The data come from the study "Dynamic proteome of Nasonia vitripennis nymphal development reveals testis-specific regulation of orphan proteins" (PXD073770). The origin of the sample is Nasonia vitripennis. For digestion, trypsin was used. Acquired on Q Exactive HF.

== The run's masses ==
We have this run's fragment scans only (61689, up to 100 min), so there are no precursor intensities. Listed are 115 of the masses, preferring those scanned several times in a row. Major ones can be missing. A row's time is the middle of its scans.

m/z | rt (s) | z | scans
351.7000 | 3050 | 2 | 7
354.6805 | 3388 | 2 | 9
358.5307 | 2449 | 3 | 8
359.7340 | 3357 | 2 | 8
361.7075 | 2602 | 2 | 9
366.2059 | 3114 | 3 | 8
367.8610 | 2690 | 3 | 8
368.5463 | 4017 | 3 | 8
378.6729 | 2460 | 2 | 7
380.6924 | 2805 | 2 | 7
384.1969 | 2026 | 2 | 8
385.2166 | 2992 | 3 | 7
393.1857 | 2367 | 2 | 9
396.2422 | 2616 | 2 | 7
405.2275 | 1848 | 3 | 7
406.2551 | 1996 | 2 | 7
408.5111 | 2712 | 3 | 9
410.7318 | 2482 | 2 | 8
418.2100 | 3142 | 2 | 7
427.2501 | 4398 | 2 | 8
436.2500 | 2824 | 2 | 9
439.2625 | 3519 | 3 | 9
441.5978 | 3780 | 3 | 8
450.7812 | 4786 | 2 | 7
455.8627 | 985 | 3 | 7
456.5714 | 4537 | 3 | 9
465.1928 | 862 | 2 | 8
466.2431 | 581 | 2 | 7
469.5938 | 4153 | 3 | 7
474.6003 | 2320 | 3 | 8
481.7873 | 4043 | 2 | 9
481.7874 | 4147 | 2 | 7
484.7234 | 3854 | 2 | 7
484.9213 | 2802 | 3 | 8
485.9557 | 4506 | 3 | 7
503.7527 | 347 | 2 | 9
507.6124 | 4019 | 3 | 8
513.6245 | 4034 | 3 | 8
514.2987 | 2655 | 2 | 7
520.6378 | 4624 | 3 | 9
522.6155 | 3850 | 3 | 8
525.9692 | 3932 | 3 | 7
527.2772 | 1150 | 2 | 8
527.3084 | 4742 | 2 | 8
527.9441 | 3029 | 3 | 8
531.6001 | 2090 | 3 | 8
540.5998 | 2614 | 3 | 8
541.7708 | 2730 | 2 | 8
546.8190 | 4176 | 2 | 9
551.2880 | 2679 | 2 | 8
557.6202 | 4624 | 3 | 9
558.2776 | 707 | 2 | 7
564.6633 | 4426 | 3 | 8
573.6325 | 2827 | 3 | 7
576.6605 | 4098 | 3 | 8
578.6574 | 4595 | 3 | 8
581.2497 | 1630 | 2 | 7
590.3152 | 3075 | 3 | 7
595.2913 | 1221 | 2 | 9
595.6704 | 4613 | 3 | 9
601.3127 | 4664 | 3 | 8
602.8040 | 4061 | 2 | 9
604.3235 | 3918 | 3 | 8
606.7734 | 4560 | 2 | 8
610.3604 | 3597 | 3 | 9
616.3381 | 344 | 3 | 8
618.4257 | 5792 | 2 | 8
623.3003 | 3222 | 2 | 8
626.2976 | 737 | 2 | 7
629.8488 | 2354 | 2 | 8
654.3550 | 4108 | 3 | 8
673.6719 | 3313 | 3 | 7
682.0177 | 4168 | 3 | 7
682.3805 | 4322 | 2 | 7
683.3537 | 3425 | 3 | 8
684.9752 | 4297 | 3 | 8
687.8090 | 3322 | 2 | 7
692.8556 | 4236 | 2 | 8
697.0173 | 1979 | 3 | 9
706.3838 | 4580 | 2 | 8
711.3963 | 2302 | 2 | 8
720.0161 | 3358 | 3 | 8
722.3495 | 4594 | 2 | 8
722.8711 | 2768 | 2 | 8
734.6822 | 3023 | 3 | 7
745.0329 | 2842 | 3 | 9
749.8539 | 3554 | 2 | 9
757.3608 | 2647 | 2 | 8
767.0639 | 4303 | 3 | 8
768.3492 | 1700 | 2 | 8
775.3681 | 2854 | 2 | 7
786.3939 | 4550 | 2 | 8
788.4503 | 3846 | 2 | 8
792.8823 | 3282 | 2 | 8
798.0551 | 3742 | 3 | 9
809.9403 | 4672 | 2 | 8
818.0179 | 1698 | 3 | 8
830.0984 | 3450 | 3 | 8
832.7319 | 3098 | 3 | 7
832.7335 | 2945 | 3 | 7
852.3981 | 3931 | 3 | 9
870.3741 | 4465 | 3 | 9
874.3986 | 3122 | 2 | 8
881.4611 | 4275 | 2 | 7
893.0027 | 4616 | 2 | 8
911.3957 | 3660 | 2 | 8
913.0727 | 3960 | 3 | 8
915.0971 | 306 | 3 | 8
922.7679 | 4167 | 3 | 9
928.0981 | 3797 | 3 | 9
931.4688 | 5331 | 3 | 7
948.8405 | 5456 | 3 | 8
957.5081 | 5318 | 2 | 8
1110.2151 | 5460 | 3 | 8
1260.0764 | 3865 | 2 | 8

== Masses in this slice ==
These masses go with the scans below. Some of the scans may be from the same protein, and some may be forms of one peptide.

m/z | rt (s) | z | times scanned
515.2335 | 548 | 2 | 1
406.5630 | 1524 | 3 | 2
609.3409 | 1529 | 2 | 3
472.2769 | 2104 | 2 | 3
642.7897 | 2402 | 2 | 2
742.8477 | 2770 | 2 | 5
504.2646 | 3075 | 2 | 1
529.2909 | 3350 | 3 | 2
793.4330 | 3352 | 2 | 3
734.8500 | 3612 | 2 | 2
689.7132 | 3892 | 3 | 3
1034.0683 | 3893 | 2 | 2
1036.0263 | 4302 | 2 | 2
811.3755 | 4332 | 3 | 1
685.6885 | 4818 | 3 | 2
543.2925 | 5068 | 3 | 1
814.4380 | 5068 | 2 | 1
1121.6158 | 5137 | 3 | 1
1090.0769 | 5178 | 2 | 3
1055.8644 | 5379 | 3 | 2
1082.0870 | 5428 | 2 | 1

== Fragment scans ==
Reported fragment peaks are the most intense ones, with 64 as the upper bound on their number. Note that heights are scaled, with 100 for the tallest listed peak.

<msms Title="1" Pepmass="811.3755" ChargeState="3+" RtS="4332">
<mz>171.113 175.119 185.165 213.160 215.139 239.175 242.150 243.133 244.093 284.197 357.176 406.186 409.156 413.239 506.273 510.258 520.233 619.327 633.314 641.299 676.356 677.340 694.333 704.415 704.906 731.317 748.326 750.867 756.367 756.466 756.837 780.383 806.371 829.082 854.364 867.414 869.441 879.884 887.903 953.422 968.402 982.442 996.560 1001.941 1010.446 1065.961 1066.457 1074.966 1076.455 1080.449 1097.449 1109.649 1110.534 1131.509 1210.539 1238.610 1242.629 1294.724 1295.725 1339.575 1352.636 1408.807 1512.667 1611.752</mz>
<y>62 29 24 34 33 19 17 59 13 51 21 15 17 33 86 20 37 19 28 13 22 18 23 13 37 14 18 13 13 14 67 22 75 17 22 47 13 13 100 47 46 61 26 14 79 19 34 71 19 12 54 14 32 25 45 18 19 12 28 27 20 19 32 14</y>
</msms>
Peptide: GLLENMYVC(+57.02)NQKDSFLNC(+57.02)AR
Assignment confidence: 0.99
Protein: Uncharacterized protein (A0A7M7Q3P4)
Identified fragments: 171.113: b2 | 175.119: y1 | 215.139: int LE-CO | 243.133: int LE | 244.093: int EN | 284.197: b3 | 357.176: int LEN | 406.186: y3 | 409.156: int NMY | 413.239: b4 | 510.258: b5-NH3 | 520.233: y4 | 633.314: y5 | 641.299: b6-NH3 | 748.326: y12-NH3(2+) | 756.837: y12(2+) | 780.383: y6 | 806.371: y13(2+) | 867.414: y7 | 887.903: y14(2+) | 953.422: y15(2+) | 982.442: y8 | 1001.941: y16-NH3(2+) | 1010.446: y16(2+) | 1065.961: y17-H2O(2+) | 1066.457: y17-NH3(2+) | 1074.966: y17(2+) | 1110.534: y9 | 1131.509: y18(2+) | 1352.636: y11 | 1512.667: y12

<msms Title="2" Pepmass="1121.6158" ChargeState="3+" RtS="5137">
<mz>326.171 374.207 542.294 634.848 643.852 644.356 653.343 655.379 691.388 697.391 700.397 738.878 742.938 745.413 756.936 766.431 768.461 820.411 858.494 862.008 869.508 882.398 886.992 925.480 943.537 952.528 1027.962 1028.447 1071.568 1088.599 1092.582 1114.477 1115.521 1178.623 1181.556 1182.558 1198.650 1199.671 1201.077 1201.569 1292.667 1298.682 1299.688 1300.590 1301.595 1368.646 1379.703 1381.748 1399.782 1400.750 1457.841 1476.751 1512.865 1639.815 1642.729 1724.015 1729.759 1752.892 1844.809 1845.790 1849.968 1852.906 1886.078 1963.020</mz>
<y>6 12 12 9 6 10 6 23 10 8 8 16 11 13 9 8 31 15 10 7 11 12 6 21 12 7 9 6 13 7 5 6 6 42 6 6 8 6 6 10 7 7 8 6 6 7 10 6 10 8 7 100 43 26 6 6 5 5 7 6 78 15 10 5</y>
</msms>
Peptide: KGENIIITSDKSIIPIYPSNPESVIFSMLR with an M+1 precursor
Assignment confidence: 0.99
Protein: Uncharacterized protein (A0A7M7Q3P4)
Identified fragments: 374.207: int PIY | 542.294: b5 | 634.848: b12-H2O(2+) | 643.852: b12(2+) | 644.356: b12(2+) M+1 | 653.343: y5 | 655.379: b6 | 691.388: b13-H2O(2+) | 700.397: b13(2+) | 738.878: y13(2+) | 756.936: b14(2+) | 766.431: y6 | 768.461: b7 | 820.411: y14(2+) | 862.008: b16(2+) | 869.508: b8 | 925.480: y16(2+) | 943.537: b17(2+) | 952.528: y8 | 1071.568: b10 | 1178.623: y10 | 1199.671: b11 | 1292.667: y11 | 1379.703: y12 | 1399.782: b13 | 1476.751: y13 | 1512.865: b14 | 1639.815: y14 | 1752.892: y15 | 1849.968: y16 | 1886.078: b17 | 1963.020: y17

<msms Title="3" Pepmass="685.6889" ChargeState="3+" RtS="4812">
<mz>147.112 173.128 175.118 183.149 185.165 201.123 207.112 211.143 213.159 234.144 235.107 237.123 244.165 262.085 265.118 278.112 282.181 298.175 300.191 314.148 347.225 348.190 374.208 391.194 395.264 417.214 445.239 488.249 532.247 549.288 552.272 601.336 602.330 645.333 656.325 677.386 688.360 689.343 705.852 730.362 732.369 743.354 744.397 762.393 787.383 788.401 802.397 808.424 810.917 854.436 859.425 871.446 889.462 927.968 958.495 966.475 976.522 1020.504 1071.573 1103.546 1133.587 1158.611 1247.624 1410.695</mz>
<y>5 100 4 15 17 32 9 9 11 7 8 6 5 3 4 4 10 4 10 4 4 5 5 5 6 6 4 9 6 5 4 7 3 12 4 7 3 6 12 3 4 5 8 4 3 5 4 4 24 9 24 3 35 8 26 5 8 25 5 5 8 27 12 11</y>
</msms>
Peptide: SIFSPIYNIMPDKSDLSK
Assignment confidence: 0.99
Protein: Uncharacterized protein (A0A7M7Q3P4)
Identified fragments: 147.112: y1 | 173.128: a2 | 183.149: int PI-CO | 201.123: b2 | 207.112: int FS-CO | 211.143: int PI | 234.144: y2 | 235.107: int FS | 278.112: int YN | 298.175: int SPI | 347.225: y3 | 348.190: b3 | 374.208: int PIY | 391.194: int IYN | 417.214: b4-H2O | 445.239: y8(2+) | 488.249: int PIYN | 549.288: y5 | 601.336: int PIYNI | 656.325: int PDKSDL | 677.386: y6 | 705.852: y12(2+) | 762.393: y13(2+) | 788.401: b14-H2O(2+) | 802.397: y14-NH3(2+) | 808.424: b7 | 810.917: y14(2+) | 854.436: y15(2+) | 871.446: y8-H2O | 889.462: y8 | 927.968: y16(2+) | 1020.504: y9 | 1133.587: y10 | 1247.624: y11 | 1410.695: y12
Further peaks fit a co-eluting peptide: LVSIVDVIDQNR [z=2] - 175.118: y1 | 213.159: b2 | 300.191: b3 | 532.247: y4 | 645.333: y5 | 744.397: y6 | 859.425: y7 | 958.495: y8 | 1071.573: y9 | 1158.611: y10

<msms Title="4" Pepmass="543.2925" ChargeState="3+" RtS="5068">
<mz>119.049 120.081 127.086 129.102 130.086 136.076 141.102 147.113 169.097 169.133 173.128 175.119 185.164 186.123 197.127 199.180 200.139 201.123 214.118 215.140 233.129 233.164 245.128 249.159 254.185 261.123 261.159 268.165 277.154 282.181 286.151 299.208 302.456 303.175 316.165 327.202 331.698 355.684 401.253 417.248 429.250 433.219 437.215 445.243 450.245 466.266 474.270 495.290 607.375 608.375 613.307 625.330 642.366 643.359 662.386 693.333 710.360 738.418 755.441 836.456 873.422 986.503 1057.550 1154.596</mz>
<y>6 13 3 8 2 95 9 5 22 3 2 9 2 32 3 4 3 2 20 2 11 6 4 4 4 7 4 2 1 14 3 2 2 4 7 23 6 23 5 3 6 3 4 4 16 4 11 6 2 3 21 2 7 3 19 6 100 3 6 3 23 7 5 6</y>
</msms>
Peptide: NVIFPAIYPYFQR
Assignment confidence: 0.99
Protein: Uncharacterized protein (A0A7M7Q3P4)
Identified fragments: 120.081: immonium F | 136.076: immonium Y | 141.102: int PA-CO | 169.097: int PA | 175.119: y1 | 186.123: a2 | 214.118: b2 | 233.129: int YP-CO | 233.164: int IF-CO | 245.128: int FP | 249.159: int IY-CO | 261.123: int YP | 261.159: int IF | 277.154: int IY | 282.181: int PAI | 286.151: y2-NH3 | 299.208: a3 | 303.175: y2 | 316.165: int FPA | 327.202: b3 | 355.684: y5(2+) | 429.250: int IFPA | 433.219: y3-NH3 | 437.215: y6(2+) | 445.243: int PAIY | 450.245: y3 | 474.270: b4 | 613.307: y4 | 625.330: b6-NH3 | 642.366: b6 | 693.333: y5-NH3 | 710.360: y5 | 738.418: b7-NH3 | 755.441: b7 | 873.422: y6 | 986.503: y7 | 1057.550: y8 | 1154.596: y9

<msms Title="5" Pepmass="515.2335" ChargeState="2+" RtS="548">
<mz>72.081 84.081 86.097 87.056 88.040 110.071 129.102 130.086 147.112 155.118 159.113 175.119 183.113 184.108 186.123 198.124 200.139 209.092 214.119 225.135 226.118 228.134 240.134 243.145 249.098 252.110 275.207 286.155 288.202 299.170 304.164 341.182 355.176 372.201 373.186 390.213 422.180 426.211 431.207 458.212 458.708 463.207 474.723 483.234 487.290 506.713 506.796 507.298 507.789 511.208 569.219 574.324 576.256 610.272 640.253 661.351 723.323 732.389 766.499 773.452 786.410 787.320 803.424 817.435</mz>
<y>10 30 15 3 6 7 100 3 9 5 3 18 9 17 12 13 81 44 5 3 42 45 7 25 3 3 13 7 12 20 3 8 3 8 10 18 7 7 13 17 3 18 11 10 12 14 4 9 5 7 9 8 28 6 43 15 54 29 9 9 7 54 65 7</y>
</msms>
Peptide: NKFAM(+15.99)C(+57.02)SR
Assignment confidence: 0.99
Protein: Uncharacterized protein (A0A7M7Q3P4)
Identified fragments: 84.081: immonium K-NH3 | 87.056: a1 | 175.119: y1 | 225.135: b2-H2O | 226.118: b2-NH3 | 243.145: b2 | 372.201: b3-H2O | 373.186: b3-NH3 | 390.213: b3 | 422.180: y3 | 426.211: y7-CH4SO(2+) | 458.212: y7(2+) | 483.234: precursor-CH4SO(2+) | 569.219: y4 | 576.256: y5-CH4SO | 640.253: y5 | 723.323: y6-CH4SO | 787.320: y6
Further peaks fit a co-eluting peptide: NLAASSPDKK [z=2] - 147.112: y1 | 228.134: b2 | 275.207: y2 | 299.170: b3 | 487.290: y4 | 661.351: y6 | 732.389: y7 | 803.424: y8

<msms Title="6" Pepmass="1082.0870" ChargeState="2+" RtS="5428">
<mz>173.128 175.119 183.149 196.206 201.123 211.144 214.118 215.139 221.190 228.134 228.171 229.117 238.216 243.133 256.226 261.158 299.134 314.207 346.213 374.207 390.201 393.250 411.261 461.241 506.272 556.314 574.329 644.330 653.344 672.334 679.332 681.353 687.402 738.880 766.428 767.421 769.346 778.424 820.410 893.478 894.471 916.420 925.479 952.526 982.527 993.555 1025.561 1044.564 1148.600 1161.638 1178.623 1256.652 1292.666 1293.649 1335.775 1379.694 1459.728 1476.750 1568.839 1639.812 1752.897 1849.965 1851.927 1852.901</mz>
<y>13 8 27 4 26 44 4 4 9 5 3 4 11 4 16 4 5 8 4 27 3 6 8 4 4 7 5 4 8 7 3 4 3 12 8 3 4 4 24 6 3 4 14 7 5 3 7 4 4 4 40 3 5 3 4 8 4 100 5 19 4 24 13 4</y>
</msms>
Peptide: SIIPIYPSNPESVIFSMLR
Assignment confidence: 0.90
Protein: Uncharacterized protein (A0A7M7Q3P4)
Identified fragments: 173.128: a2 | 175.119: y1 | 183.149: int IP-CO | 201.123: b2 | 211.144: int IP | 261.158: int IF | 299.134: int PSN | 314.207: b3 | 374.207: int PIY | 393.250: b4-H2O | 411.261: b4 | 461.241: int IYPS | 506.272: y4 | 653.344: y5 | 672.334: int PIYPSN | 681.353: y12-H2O(2+) | 687.402: b6 | 738.880: y13(2+) | 766.428: y6 | 820.410: y14(2+) | 925.479: y16(2+) | 952.526: y8 | 1178.623: y10 | 1292.666: y11 | 1379.694: y12 | 1459.728: y13-NH3 | 1476.750: y13 | 1639.812: y14 | 1752.897: y15 | 1849.965: y16

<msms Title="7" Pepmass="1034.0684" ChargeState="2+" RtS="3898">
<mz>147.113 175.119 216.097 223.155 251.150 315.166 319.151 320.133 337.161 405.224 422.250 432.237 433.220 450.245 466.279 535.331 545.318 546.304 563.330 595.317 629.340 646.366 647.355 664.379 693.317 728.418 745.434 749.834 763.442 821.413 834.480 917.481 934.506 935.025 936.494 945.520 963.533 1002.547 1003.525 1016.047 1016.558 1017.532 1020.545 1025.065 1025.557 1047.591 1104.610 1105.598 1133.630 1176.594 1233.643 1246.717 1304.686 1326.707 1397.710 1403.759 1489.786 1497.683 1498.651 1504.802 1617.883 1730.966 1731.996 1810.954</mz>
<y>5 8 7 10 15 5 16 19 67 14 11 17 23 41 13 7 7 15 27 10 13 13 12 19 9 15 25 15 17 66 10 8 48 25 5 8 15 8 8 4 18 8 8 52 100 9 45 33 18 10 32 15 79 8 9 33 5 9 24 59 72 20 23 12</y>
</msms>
Peptide: QAHILTVAEGILPEEYRK
Assignment confidence: 0.99
Protein: Uncharacterized protein (A0A7M7Q3P4)
Identified fragments: 147.113: y1 | 223.155: int HI-CO | 251.150: int HI | 319.151: b3-H2O | 320.133: b3-NH3 | 337.161: b3 | 422.250: a4 | 432.237: b4-H2O | 433.220: b4-NH3 | 450.245: b4 | 466.279: y3 | 535.331: a5 | 545.318: b5-H2O | 546.304: b5-NH3 | 563.330: b5 | 595.317: y4 | 646.366: b6-H2O | 647.355: b6-NH3 | 664.379: b6 | 745.434: b7-H2O | 763.442: b7 | 821.413: y6 | 834.480: b8 | 917.481: y7-NH3 | 934.506: y7 | 945.520: b9-H2O | 963.533: b9 | 1002.547: b10-H2O | 1003.525: b10-NH3 | 1020.545: b10 | 1025.065: precursor-H2O(2+) | 1025.557: precursor-NH3(2+) | 1047.591: y8 | 1104.610: y9 | 1133.630: b11 | 1233.643: y10 | 1246.717: b12 | 1304.686: y11 | 1403.759: y12 | 1504.802: y13 | 1617.883: y14 | 1730.966: y15

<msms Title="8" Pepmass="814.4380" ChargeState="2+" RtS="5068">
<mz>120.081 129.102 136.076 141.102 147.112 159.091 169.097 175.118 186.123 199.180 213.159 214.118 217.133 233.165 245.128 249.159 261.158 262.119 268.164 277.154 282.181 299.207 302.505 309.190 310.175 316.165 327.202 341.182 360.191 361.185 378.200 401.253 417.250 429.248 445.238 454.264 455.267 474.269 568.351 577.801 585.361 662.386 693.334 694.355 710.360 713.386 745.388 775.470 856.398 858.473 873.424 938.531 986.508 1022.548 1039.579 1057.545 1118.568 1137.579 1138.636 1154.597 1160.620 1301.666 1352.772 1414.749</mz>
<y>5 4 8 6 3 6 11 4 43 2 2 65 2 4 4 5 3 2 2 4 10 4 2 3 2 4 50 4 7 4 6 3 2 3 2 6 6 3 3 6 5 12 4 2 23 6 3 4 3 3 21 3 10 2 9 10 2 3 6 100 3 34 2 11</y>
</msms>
Same neutral mass as scan 4, in a different charge state and at about the same time. The peaks in common include that scan's b3, b4, y1, y5, y6, y7, y8 and y9.
Peptide: NVIFPAIYPYFQR
Assignment confidence: 0.99
Protein: Uncharacterized protein (A0A7M7Q3P4)
Identified fragments: 120.081: immonium F | 136.076: immonium Y | 141.102: int PA-CO | 169.097: int PA | 175.118: y1 | 186.123: a2 | 213.159: int VI | 214.118: b2 | 217.133: int FP-CO | 233.165: int IF-CO | 245.128: int FP | 249.159: int IY-CO | 261.158: int IF | 277.154: int IY | 282.181: int PAI | 299.207: a3 | 309.190: b3-H2O | 310.175: b3-NH3 | 316.165: int FPA | 327.202: b3 | 429.248: int IFPA | 474.269: b4 | 577.801: y9(2+) | 693.334: y5-NH3 | 710.360: y5 | 856.398: y6-NH3 | 873.424: y6 | 986.508: y7 | 1057.545: y8 | 1137.579: y9-NH3 | 1154.597: y9 | 1160.620: b10-H2O | 1301.666: y10 | 1414.749: y11

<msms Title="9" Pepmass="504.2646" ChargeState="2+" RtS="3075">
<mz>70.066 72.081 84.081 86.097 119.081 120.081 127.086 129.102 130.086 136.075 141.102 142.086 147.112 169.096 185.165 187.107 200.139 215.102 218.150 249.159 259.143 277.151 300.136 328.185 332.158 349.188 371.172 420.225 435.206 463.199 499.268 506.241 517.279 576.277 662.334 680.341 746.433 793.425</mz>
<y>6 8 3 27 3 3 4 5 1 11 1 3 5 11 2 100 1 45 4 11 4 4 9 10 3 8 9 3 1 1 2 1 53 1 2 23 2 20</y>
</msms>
Peptide: DVLYPAMAK
Assignment confidence: 0.99
Protein: Uncharacterized protein (A0A7M7Q3P4)
Identified fragments: 70.066: immonium P | 72.081: immonium V | 84.081: immonium K-NH3 | 86.097: immonium L/I | 129.102: y1-H2O | 130.086: y1-NH3 | 136.075: immonium Y | 141.102: int PA-CO | 147.112: y1 | 169.096: int PA | 187.107: a2 | 200.139: y2-H2O | 215.102: b2 | 218.150: y2 | 249.159: int LY-CO | 259.143: y5(2+) | 277.151: int LY | 300.136: int PAM | 328.185: b3 | 332.158: y3-NH3 | 349.188: y3 | 371.172: int PAMA | 420.225: y4 | 463.199: int YPAM | 517.279: y5 | 680.341: y6 | 793.425: y7

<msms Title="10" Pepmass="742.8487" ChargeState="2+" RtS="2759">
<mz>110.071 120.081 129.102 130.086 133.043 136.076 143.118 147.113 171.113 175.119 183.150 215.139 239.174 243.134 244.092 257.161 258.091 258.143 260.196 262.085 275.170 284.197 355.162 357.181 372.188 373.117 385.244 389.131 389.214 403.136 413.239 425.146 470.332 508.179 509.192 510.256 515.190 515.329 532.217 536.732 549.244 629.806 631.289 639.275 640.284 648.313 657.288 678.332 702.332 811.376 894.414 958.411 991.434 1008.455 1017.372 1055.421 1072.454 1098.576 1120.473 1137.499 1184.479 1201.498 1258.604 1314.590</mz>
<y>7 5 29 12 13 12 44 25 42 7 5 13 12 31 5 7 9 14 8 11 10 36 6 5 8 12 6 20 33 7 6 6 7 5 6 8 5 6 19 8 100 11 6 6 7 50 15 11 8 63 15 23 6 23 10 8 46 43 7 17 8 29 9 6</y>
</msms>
Against scan 1, this peptide measures about 947.42 Da lighter. The peaks in common include scan 1's b2, b3 and b4. Shifted by that mass, divided by the ion's charge: that scan's y16(2+) to 536.732 (y8(2+) here).
Peptide: GLLENM(+15.99)YVC(+57.02)NQK
Assignment confidence: 0.99
Protein: Uncharacterized protein (A0A7M7Q3P4)
Identified fragments: 129.102: y1-H2O | 130.086: y1-NH3 | 133.043: immonium C(cam) | 136.076: immonium Y | 143.118: a2 | 147.113: y1 | 171.113: b2 | 215.139: int LE-CO | 243.134: int LE | 244.092: int EN | 257.161: y2-H2O | 258.143: y2-NH3 | 262.085: int NM(+15.99) | 275.170: y2 | 284.197: b3 | 372.188: y3-NH3 | 385.244: a4 | 389.214: y3 | 403.136: int C(+57.02)NQ | 413.239: b4 | 425.146: int NM(+15.99)Y | 510.256: b5-NH3 | 532.217: y4-NH3 | 536.732: y8(2+) | 549.244: y4 | 631.289: y5-NH3 | 648.313: y5 | 657.288: b6-NH3 | 811.376: y6 | 894.414: y7-CH4SO | 958.411: y7 | 1008.455: y8-CH4SO | 1055.421: y8-NH3 | 1072.454: y8 | 1137.499: y9-CH4SO | 1184.479: y9-NH3 | 1201.498: y9 | 1314.590: y10

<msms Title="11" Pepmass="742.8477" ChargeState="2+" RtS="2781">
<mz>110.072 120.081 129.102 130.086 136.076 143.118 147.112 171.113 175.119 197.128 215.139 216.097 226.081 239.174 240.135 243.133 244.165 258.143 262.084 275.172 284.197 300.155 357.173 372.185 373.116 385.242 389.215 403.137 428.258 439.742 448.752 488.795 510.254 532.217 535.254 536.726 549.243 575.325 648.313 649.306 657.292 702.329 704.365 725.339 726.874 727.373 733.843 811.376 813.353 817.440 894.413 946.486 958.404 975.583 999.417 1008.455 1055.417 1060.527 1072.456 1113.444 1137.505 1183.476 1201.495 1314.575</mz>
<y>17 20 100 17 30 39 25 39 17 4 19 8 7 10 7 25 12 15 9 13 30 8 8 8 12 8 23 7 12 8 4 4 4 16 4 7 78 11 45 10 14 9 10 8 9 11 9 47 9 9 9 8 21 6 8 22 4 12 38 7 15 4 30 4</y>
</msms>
Same precursor as scan 10 and at about the same time. Shared peaks include that scan's y4, y5, y6, y7, y8, y8(2+), y9 and y10.
Peptide: GLLENM(+15.99)YVC(+57.02)NQK
Assignment confidence: 0.99
Protein: Uncharacterized protein (A0A7M7Q3P4)
Identified fragments: 129.102: y1-H2O | 130.086: y1-NH3 | 136.076: immonium Y | 143.118: a2 | 147.112: y1 | 171.113: b2 | 215.139: int LE-CO | 243.133: int LE | 258.143: y2-NH3 | 262.084: int NM(+15.99) | 275.172: y2 | 284.197: b3 | 372.185: y3-NH3 | 389.215: y3 | 403.137: int C(+57.02)NQ | 510.254: b5-NH3 | 532.217: y4-NH3 | 536.726: y8(2+) | 549.243: y4 | 648.313: y5 | 657.292: b6-NH3 | 733.843: precursor-H2O(2+) | 811.376: y6 | 894.413: y7-CH4SO | 958.404: y7 | 1008.455: y8-CH4SO | 1055.417: y8-NH3 | 1072.456: y8 | 1137.505: y9-CH4SO | 1183.476: y9-H2O | 1201.495: y9 | 1314.575: y10

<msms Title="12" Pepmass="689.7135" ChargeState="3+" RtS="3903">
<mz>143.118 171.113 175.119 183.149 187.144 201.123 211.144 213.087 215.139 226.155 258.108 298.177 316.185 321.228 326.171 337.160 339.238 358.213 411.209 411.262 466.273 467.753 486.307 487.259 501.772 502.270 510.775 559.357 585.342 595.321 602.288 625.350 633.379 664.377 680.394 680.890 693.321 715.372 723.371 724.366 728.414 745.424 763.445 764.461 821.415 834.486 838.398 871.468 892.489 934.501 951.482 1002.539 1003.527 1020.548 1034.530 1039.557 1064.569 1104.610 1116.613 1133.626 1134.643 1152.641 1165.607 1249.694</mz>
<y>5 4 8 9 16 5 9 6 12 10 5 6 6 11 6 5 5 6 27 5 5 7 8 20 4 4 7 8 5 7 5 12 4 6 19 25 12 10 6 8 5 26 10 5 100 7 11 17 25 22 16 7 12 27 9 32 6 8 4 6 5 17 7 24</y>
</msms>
The same neutral mass as scan 7, in a different charge state and at about the same time. The peaks in common include scan 7's b8, b10, b11, y3, y4, y6, y7 and y9.
Peptide: QAHILTVAEGILPEEYRK
Assignment confidence: 0.99
Protein: Uncharacterized protein (A0A7M7Q3P4)
Identified fragments: 143.118: int VA-CO | 171.113: int VA | 183.149: int LP-CO | 187.144: int LT-CO | 201.123: int TV | 211.144: int LP | 215.139: int LT | 258.108: int AEG | 337.160: b3 | 411.209: y6(2+) | 466.273: y3 | 467.753: y7(2+) | 501.772: b10-H2O(2+) | 502.270: b10-NH3(2+) | 510.775: b10(2+) | 595.321: y4 | 664.377: b6 | 724.366: y5 | 745.424: b7-H2O | 763.445: b7 | 821.415: y6 | 834.486: b8 | 934.501: y7 | 1002.539: b10-H2O | 1003.527: b10-NH3 | 1020.548: b10 | 1104.610: y9 | 1116.613: b11-NH3 | 1133.626: b11

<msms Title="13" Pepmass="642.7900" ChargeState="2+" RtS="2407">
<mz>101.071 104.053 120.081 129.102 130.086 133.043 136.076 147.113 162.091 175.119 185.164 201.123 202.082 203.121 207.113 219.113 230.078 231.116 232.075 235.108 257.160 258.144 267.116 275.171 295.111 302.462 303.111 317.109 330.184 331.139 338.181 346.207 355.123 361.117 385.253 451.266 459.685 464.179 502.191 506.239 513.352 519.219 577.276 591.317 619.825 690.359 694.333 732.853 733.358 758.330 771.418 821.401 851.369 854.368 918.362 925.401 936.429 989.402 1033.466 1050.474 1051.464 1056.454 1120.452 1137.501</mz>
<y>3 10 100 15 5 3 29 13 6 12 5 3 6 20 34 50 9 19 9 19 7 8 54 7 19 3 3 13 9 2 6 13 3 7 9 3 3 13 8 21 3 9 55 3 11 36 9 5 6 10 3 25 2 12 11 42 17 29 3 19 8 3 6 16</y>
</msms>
Peptide: FSNDMIAC(+57.02)AQK
Assignment confidence: 0.99
Protein: Uncharacterized protein (A0A7M7Q3P4)
Identified fragments: 101.071: immonium Q | 104.053: immonium M | 120.081: immonium F | 129.102: y1-H2O | 130.086: y1-NH3 | 133.043: immonium C(cam) | 147.113: y1 | 202.082: int SN | 207.113: a2 | 230.078: int ND | 232.075: int AC(+57.02) | 235.108: b2 | 257.160: y2-H2O | 258.144: y2-NH3 | 275.171: y2 | 303.111: int AC(+57.02)A | 317.109: int SND | 331.139: b3-H2O | 346.207: y3 | 361.117: int NDM | 464.179: b4 | 506.239: y4 | 577.276: y5 | 690.359: y6 | 821.401: y7 | 936.429: y8 | 1050.474: y9 | 1120.452: b10-H2O | 1137.501: y10

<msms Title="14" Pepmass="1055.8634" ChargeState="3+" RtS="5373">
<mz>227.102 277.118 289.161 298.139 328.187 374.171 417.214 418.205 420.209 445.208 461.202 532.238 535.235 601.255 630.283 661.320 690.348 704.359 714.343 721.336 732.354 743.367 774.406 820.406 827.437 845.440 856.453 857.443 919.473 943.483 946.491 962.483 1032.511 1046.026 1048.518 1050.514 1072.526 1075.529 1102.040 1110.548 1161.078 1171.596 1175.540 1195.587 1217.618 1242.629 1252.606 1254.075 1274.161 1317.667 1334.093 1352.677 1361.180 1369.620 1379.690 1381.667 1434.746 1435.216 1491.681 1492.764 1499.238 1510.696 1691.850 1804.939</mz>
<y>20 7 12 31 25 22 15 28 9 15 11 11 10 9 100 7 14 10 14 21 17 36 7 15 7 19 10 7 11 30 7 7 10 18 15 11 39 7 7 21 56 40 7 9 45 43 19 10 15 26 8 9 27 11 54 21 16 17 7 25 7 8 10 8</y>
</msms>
Peptide: APEFSSLLTENQENIIHAVESIIPDENR
Assignment confidence: 0.99
Protein: Uncharacterized protein (A0A7M7Q3P4)
Identified fragments: 227.102: int PE | 277.118: int EF | 289.161: y2 | 298.139: b3 | 374.171: int PEF | 417.214: a4 | 418.205: y3 | 445.208: b4 | 461.202: int PEFS | 532.238: b5 | 601.255: b6-H2O | 630.283: y5 | 661.320: int PEFSSL | 690.348: y12(2+) | 704.359: a7 | 714.343: b7-H2O | 732.354: b7 | 743.367: y6 | 827.437: b8-H2O | 845.440: b8 | 856.453: y7 | 943.483: y8 | 946.491: b9 | 962.483: b17(2+) | 1046.026: y18(2+) | 1072.526: y9 | 1075.529: b10 | 1102.040: y19-NH3(2+) | 1110.548: y19(2+) | 1161.078: y20(2+) | 1171.596: y10 | 1217.618: y21(2+) | 1242.629: y11 | 1274.161: y22(2+) | 1317.667: y23(2+) | 1352.677: y24-NH3(2+) | 1361.180: y24(2+) | 1379.690: y12 | 1492.764: y13 | 1499.238: y26(2+)

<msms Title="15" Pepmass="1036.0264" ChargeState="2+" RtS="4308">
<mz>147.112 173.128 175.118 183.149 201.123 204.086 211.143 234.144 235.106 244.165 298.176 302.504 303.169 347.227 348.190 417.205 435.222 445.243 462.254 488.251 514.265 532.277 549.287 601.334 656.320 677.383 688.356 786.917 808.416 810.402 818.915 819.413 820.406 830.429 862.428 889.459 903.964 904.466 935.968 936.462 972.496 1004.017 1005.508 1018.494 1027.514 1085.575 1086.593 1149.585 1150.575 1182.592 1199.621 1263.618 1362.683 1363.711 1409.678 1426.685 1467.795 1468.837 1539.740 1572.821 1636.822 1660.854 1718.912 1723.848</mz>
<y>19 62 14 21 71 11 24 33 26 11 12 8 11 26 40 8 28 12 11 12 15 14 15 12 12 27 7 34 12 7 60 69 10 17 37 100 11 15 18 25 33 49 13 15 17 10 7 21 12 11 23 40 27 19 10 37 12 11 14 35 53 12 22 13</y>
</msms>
Relative to scan 3, this peptide measures about 15.99 Da heavier. The peaks in common include scan 3's b3, b7, y1, y2, y3, y5, y6 and y8. Shifted by that mass, divided by the ion's charge: scan 3's y10 to 1149.585, y11 to 1263.618, y12 to 1426.685, y14(2+) to 818.915, y15(2+) to 862.428.
Peptide: SIFSPIYNIM(+15.99)PDKSDLSK
Assignment confidence: 0.99
Protein: Uncharacterized protein (A0A7M7Q3P4)
Identified fragments: 147.112: y1 | 173.128: a2 | 183.149: int PI-CO | 201.123: b2 | 211.143: int PI | 234.144: y2 | 235.106: int FS | 298.176: int SPI | 347.227: y3 | 348.190: b3 | 435.222: b4 | 445.243: int IFSP | 462.254: y4 | 488.251: int PIYN | 514.265: b5-H2O | 532.277: b5 | 549.287: y5 | 601.334: int PIYNI | 656.320: int PDKSDL | 677.383: y6 | 786.917: y14-CH4SO(2+) | 808.416: b7 | 810.402: y14-NH3(2+) | 818.915: y14(2+) | 819.413: y14(2+) M+1 | 830.429: y15-CH4SO(2+) | 862.428: y15(2+) | 889.459: y8 | 903.964: y16-CH4SO(2+) | 904.466: y16-CH4SO(2+) M+1 | 935.968: y16(2+) | 936.462: y16(2+) M+1 | 972.496: y9-CH4SO | 1004.017: precursor-CH4SO(2+) | 1018.494: y9-H2O | 1027.514: precursor-NH3(2+) | 1085.575: y10-CH4SO | 1149.585: y10 | 1182.592: b10 | 1199.621: y11-CH4SO | 1263.618: y11 | 1362.683: y12-CH4SO | 1426.685: y12 | 1572.821: y14-CH4SO | 1636.822: y14 | 1723.848: y15

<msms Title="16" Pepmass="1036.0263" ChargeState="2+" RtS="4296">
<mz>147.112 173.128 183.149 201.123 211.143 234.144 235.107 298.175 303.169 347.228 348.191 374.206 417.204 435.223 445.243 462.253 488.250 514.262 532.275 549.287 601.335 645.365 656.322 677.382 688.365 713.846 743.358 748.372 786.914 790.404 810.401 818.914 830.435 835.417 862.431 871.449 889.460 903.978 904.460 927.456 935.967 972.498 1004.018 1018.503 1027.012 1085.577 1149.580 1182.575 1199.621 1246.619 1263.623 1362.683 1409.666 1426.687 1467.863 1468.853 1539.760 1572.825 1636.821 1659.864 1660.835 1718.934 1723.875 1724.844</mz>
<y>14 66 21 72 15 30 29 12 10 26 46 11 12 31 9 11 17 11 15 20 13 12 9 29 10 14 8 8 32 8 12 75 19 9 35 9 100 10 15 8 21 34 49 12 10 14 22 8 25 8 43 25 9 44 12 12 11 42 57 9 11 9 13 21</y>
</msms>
Same precursor as scan 15 and at about the same time. Recurring here: scan 15's y8, y10, y11, y12, y14, y14(2+), y15(2+) and y16(2+).
Peptide: SIFSPIYNIM(+15.99)PDKSDLSK
Assignment confidence: 0.99
Protein: Uncharacterized protein (A0A7M7Q3P4)
Identified fragments: 147.112: y1 | 173.128: a2 | 183.149: int PI-CO | 201.123: b2 | 211.143: int PI | 234.144: y2 | 235.107: int FS | 298.175: int SPI | 347.228: y3 | 348.191: b3 | 374.206: int PIY | 435.223: b4 | 445.243: int IFSP | 462.253: y4 | 488.250: int PIYN | 514.262: b5-H2O | 532.275: b5 | 549.287: y5 | 601.335: int PIYNI | 645.365: b6 | 656.322: int PDKSDL | 677.382: y6 | 713.846: y12(2+) | 748.372: int PIYNIM(+15.99) | 786.914: y14-CH4SO(2+) | 790.404: b7-H2O | 810.401: y14-NH3(2+) | 818.914: y14(2+) | 830.435: y15-CH4SO(2+) | 862.431: y15(2+) | 871.449: y8-H2O | 889.460: y8 | 904.460: b8-H2O | 927.456: y16-NH3(2+) | 935.967: y16(2+) | 972.498: y9-CH4SO | 1004.018: precursor-CH4SO(2+) | 1027.012: precursor-H2O(2+) | 1085.577: y10-CH4SO | 1149.580: y10 | 1182.575: b10 | 1199.621: y11-CH4SO | 1263.623: y11 | 1362.683: y12-CH4SO | 1409.666: y12-NH3 | 1426.687: y12 | 1539.760: y13 | 1572.825: y14-CH4SO | 1636.821: y14 | 1659.864: y15-CH4SO

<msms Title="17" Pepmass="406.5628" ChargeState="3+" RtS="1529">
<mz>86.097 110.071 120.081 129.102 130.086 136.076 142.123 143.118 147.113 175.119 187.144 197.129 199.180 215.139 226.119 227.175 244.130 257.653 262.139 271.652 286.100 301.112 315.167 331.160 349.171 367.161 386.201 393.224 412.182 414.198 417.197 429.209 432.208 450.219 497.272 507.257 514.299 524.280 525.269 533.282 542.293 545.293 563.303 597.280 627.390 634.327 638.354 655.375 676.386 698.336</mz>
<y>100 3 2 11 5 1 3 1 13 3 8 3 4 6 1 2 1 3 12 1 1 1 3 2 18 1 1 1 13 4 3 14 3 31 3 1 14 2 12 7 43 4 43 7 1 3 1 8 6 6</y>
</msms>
Peptide: KGENIIITSDK
Assignment confidence: 0.99
Protein: Uncharacterized protein (A0A7M7Q3P4)
Identified fragments: 86.097: immonium L/I | 129.102: y1-H2O | 130.086: y1-NH3 | 147.113: y1 | 187.144: int IT-CO | 197.129: int IT-H2O | 199.180: int II-CO | 215.139: int IT | 227.175: int II | 244.130: y2-H2O | 262.139: y2 | 271.652: b5(2+) | 301.112: int GEN | 315.167: b3 | 331.160: y3-H2O | 349.171: y3 | 412.182: b4-NH3 | 414.198: int GENI | 417.197: int ITSD | 429.209: b4 | 432.208: y4-H2O | 450.219: y4 | 514.299: a5 | 524.280: b5-H2O | 525.269: b5-NH3 | 542.293: b5 | 545.293: y10(2+) | 563.303: y5 | 638.354: b6-NH3 | 655.375: b6 | 676.386: y6

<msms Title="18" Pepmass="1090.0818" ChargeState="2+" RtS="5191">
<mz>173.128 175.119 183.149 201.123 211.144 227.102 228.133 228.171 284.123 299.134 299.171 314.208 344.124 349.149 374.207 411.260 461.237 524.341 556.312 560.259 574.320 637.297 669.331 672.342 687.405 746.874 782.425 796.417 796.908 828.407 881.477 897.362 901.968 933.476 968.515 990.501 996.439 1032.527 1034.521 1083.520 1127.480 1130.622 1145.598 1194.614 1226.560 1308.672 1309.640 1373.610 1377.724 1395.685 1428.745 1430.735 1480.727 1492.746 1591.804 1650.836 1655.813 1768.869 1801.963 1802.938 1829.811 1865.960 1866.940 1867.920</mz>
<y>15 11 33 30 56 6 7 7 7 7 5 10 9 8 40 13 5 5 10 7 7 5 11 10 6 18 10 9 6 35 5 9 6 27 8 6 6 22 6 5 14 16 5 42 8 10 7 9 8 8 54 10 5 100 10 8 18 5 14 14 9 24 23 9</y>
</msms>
Relative to scan 6, the neutral mass is about 15.99 Da heavier. Shared peaks include scan 6's b2, b3, b4, b6 and y1. Shifted by that mass: scan 6's y5 to 669.331, y6 to 782.425, y8 to 968.515, y10 to 1194.614, y11 to 1308.672.
Peptide: SIIPIYPSNPESVIFSM(+15.99)LR
Assignment confidence: 0.99
Protein: Uncharacterized protein (A0A7M7Q3P4)
Identified fragments: 173.128: a2 | 175.119: y1 | 183.149: int IP-CO | 201.123: b2 | 211.144: int IP | 227.102: int PE | 299.134: int PSN | 314.208: b3 | 374.207: int PIY | 411.260: b4 | 461.237: int IYPS | 524.341: b5 | 669.331: y5 | 687.405: b6 | 746.874: y13(2+) | 782.425: y6 | 828.407: y14(2+) | 881.477: y7 | 933.476: y16(2+) | 968.515: y8 | 1130.622: y10-CH4SO | 1194.614: y10 | 1308.672: y11 | 1395.685: y12 | 1428.745: y13-CH4SO | 1492.746: y13 | 1591.804: y14-CH4SO | 1655.813: y14 | 1768.869: y15 | 1865.960: y16

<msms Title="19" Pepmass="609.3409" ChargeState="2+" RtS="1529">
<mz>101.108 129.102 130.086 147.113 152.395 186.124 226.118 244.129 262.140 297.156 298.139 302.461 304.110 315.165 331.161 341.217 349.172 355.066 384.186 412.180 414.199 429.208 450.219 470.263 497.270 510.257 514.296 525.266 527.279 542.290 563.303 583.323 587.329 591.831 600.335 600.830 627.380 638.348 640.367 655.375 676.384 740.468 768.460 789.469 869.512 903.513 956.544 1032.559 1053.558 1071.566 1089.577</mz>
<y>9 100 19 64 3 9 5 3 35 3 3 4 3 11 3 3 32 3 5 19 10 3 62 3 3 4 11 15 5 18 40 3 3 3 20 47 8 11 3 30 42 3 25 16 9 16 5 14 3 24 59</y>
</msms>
Same neutral mass as scan 17, in a different charge state and at about the same time. Recurring here: that scan's b5, b6, y1, y2, y3, y4, y5 and y6.
Peptide: KGENIIITSDK
Assignment confidence: 0.99
Protein: Uncharacterized protein (A0A7M7Q3P4)
Identified fragments: 101.108: a1 | 129.102: y1-H2O | 130.086: y1-NH3 | 147.113: y1 | 186.124: b2 | 244.129: y2-H2O | 262.140: y2 | 297.156: b3-H2O | 298.139: b3-NH3 | 315.165: b3 | 331.161: y3-H2O | 341.217: int NII | 349.172: y3 | 412.180: b4-NH3 | 414.199: int GENI | 429.208: b4 | 450.219: y4 | 470.263: b9-NH3(2+) | 514.296: a5 | 525.266: b5-NH3 | 527.279: b10-H2O(2+) | 542.290: b5 | 563.303: y5 | 600.335: precursor-H2O(2+) | 600.830: precursor-NH3(2+) | 627.380: a6 | 638.348: b6-NH3 | 655.375: b6 | 676.384: y6 | 740.468: a7 | 768.460: b7 | 789.469: y7 | 869.512: b8 | 903.513: y8 | 956.544: b9 | 1032.559: y9 | 1053.558: b10-H2O | 1071.566: b10 | 1089.577: y10

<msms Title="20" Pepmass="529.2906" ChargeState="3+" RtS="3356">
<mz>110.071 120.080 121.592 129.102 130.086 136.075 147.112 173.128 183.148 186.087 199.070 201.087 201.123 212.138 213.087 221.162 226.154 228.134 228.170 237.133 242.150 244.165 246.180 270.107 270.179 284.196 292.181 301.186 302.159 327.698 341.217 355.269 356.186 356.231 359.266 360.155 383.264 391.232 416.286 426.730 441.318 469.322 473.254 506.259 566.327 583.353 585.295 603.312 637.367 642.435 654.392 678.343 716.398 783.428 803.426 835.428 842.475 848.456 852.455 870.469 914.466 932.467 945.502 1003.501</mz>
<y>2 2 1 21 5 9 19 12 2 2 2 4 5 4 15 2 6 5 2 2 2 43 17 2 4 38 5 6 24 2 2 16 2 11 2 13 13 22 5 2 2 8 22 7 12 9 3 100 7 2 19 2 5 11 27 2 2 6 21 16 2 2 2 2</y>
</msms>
Peptide: KVQINAESLPDFPK
Assignment confidence: 0.99
Protein: Uncharacterized protein (A0A7M7Q3P4)
Identified fragments: 120.080: immonium F | 129.102: y1-H2O | 130.086: y1-NH3 | 147.112: y1 | 173.128: int SL-CO | 186.087: int NA | 201.087: int AE | 201.123: int SL | 213.087: int PD | 226.154: b4-H2O(2+) | 228.134: int VQ | 228.170: b2 | 242.150: int QI | 244.165: y2 | 292.181: b5(2+) | 302.159: y5(2+) | 327.698: b6(2+) | 341.217: int VQI | 356.231: b3 | 360.155: int PDF | 391.232: y3 | 426.730: b8-H2O(2+) | 506.259: y4 | 566.327: b5-NH3 | 583.353: b5 | 585.295: y5-H2O | 603.312: y5 | 637.367: b6-NH3 | 654.392: b6 | 716.398: y6 | 783.428: b7 | 803.426: y7 | 842.475: a8 | 852.455: b8-H2O | 870.469: b8 | 914.466: y8-H2O | 932.467: y8 | 1003.501: y9

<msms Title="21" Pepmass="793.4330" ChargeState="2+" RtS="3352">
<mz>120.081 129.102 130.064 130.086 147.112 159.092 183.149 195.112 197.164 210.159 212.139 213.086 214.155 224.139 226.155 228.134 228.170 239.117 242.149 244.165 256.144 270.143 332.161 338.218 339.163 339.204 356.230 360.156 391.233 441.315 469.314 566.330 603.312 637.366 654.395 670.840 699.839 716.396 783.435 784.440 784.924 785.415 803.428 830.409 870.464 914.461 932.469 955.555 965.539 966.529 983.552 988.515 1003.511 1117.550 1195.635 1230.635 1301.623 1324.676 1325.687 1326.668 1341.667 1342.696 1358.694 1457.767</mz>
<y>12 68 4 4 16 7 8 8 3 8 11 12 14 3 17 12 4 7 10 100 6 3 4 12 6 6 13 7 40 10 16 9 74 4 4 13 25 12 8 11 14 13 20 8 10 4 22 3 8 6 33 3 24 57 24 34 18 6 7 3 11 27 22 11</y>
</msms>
Same neutral mass as scan 20, at another charge and at about the same time. Recurring here: scan 20's y1, y2, y3, y5, y6, y7, y8 and y9.
Peptide: KVQINAESLPDFPK
Assignment confidence: 0.99
Protein: Uncharacterized protein (A0A7M7Q3P4)
Identified fragments: 120.081: immonium F | 129.102: y1-H2O | 130.086: y1-NH3 | 147.112: y1 | 210.159: b2-H2O | 213.086: int PD | 214.155: int QI-CO | 226.155: y2-H2O | 228.134: int VQ | 228.170: b2 | 242.149: int QI | 244.165: y2 | 338.218: b3-H2O | 339.204: b3-NH3 | 356.230: b3 | 360.156: int PDF | 391.233: y3 | 441.315: a4 | 469.314: b4 | 566.330: b5-NH3 | 603.312: y5 | 637.366: b6-NH3 | 654.395: b6 | 670.840: y12-H2O(2+) | 716.396: y6 | 783.435: b7 | 784.924: precursor-NH3(2+) | 785.415: y7-H2O | 803.428: y7 | 870.464: b8 | 914.461: y8-H2O | 932.469: y8 | 955.555: a9 | 965.539: b9-H2O | 966.529: b9-NH3 | 983.552: b9 | 1003.511: y9 | 1117.550: y10 | 1195.635: b11 | 1230.635: y11 | 1324.676: b12-H2O | 1325.687: b12-H2O M+1 | 1341.667: y12-NH3 | 1342.696: b12 | 1358.694: y12 | 1457.767: y13

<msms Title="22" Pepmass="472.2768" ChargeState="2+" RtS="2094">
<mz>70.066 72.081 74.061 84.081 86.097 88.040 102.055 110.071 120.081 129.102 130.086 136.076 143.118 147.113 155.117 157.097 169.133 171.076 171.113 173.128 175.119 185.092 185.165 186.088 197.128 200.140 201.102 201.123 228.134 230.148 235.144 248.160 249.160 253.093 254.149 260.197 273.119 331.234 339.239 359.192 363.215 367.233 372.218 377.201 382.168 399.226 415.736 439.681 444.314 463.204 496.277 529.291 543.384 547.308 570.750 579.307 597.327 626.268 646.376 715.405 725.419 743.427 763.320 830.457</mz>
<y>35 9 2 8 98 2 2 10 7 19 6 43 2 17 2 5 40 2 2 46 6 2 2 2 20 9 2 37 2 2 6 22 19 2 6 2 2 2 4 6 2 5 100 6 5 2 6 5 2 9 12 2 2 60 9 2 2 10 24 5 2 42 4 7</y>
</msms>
Peptide: ISPVGIETK
Assignment confidence: 0.99
Protein: Uncharacterized protein (A0A7M7Q3P4)
Identified fragments: 70.066: immonium P | 72.081: immonium V | 74.061: immonium T | 84.081: immonium K-NH3 | 86.097: immonium L/I | 102.055: immonium E | 129.102: y1-H2O | 130.086: y1-NH3 | 143.118: int GI-CO | 147.113: y1 | 157.097: int VG | 169.133: int PV-CO | 171.113: int GI | 173.128: a2 | 185.092: int SP | 197.128: int PV | 201.123: b2 | 230.148: y2-H2O | 248.160: y2 | 254.149: int PVG | 359.192: y3-H2O | 363.215: y7-H2O(2+) | 367.233: int PVGI | 372.218: y7(2+) | 377.201: y3 | 399.226: int VGIE | 415.736: y8(2+) | 496.277: int PVGIE | 547.308: y5 | 597.327: int PVGIET | 646.376: y6 | 725.419: y7-H2O | 743.427: y7 | 830.457: y8

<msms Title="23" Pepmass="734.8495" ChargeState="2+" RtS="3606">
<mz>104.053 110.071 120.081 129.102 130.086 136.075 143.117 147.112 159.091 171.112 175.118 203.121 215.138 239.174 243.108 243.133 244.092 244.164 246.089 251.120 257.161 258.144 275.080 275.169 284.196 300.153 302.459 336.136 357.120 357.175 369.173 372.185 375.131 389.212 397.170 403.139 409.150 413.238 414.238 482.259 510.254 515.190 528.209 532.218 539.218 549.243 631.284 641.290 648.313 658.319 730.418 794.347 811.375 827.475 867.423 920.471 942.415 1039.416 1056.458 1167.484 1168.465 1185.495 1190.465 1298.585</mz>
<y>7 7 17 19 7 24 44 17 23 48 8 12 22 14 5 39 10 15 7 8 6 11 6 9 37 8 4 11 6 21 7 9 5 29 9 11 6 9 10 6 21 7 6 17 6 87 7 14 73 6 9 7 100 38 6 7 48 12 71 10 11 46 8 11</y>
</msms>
Compared with scan 11, the neutral mass is about 16.00 Da lighter. The peaks in common include that scan's b2, b3, y1, y2, y3, y4, y5 and y6. Moved by the same mass: that scan's y7 to 942.415, y8 to 1056.458, y9 to 1185.495, y10 to 1298.585.
Peptide: GLLENMYVC(+57.02)NQK
Assignment confidence: 0.99
Protein: Uncharacterized protein (A0A7M7Q3P4)
Identified fragments: 104.053: immonium M | 129.102: y1-H2O | 130.086: y1-NH3 | 136.075: immonium Y | 143.117: a2 | 147.112: y1 | 171.112: b2 | 215.138: int LE-CO | 243.108: int NQ | 243.133: int LE | 244.092: int EN | 246.089: int NM | 257.161: y2-H2O | 258.144: y2-NH3 | 275.080: int C(+57.02)N | 275.169: y2 | 284.196: b3 | 357.120: int ENM-H2O | 357.175: int LEN | 372.185: y3-NH3 | 375.131: int ENM | 389.212: y3 | 403.139: int C(+57.02)NQ | 409.150: int NMY | 413.238: b4 | 510.254: b5-NH3 | 532.218: y4-NH3 | 549.243: y4 | 631.284: y5-NH3 | 641.290: b6-NH3 | 648.313: y5 | 658.319: b6 | 794.347: y6-NH3 | 811.375: y6 | 942.415: y7 | 1056.458: y8 | 1167.484: y9-H2O | 1168.465: y9-NH3 | 1185.495: y9 | 1298.585: y10

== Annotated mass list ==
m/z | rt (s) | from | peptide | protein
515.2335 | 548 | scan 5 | NKFAM(+15.99)C(+57.02)SR | Uncharacterized protein (A0A7M7Q3P4)
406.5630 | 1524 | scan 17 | KGENIIITSDK | Uncharacterized protein (A0A7M7Q3P4)
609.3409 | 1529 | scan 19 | KGENIIITSDK | Uncharacterized protein (A0A7M7Q3P4)
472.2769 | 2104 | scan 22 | ISPVGIETK | Uncharacterized protein (A0A7M7Q3P4)
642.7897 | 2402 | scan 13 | FSNDMIAC(+57.02)AQK | Uncharacterized protein (A0A7M7Q3P4)
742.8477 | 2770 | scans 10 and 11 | GLLENM(+15.99)YVC(+57.02)NQK | Uncharacterized protein (A0A7M7Q3P4)
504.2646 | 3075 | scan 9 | DVLYPAMAK | Uncharacterized protein (A0A7M7Q3P4)
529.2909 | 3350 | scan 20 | KVQINAESLPDFPK | Uncharacterized protein (A0A7M7Q3P4)
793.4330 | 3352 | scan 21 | KVQINAESLPDFPK | Uncharacterized protein (A0A7M7Q3P4)
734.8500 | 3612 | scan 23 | GLLENMYVC(+57.02)NQK | Uncharacterized protein (A0A7M7Q3P4)
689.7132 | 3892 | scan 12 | QAHILTVAEGILPEEYRK | Uncharacterized protein (A0A7M7Q3P4)
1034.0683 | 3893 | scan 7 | QAHILTVAEGILPEEYRK | Uncharacterized protein (A0A7M7Q3P4)
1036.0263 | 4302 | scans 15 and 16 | SIFSPIYNIM(+15.99)PDKSDLSK | Uncharacterized protein (A0A7M7Q3P4)
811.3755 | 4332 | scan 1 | GLLENMYVC(+57.02)NQKDSFLNC(+57.02)AR | Uncharacterized protein (A0A7M7Q3P4)
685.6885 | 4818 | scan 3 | SIFSPIYNIMPDKSDLSK | Uncharacterized protein (A0A7M7Q3P4)
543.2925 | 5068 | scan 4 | NVIFPAIYPYFQR | Uncharacterized protein (A0A7M7Q3P4)
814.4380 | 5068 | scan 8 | NVIFPAIYPYFQR | Uncharacterized protein (A0A7M7Q3P4)
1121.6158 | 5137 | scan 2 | KGENIIITSDKSIIPIYPSNPESVIFSMLR with an M+1 precursor | Uncharacterized protein (A0A7M7Q3P4)
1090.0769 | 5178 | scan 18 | SIIPIYPSNPESVIFSM(+15.99)LR | Uncharacterized protein (A0A7M7Q3P4)
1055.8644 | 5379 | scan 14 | APEFSSLLTENQENIIHAVESIIPDENR | Uncharacterized protein (A0A7M7Q3P4)
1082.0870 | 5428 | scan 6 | SIIPIYPSNPESVIFSMLR | Uncharacterized protein (A0A7M7Q3P4)

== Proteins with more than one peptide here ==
- Scans 1, 2, 3, 4, 5, 6, 7, 8, 9, 10, 11, 12, 13, 14, 15, 16, 17, 18, 19, 20, 21, 22 and 23: 14 peptides of Uncharacterized protein (A0A7M7Q3P4). These scans cover residues 994-1021, 1024-1073, 1082-1090, 1096-1139 and 1156-1202 of its 2013 residues.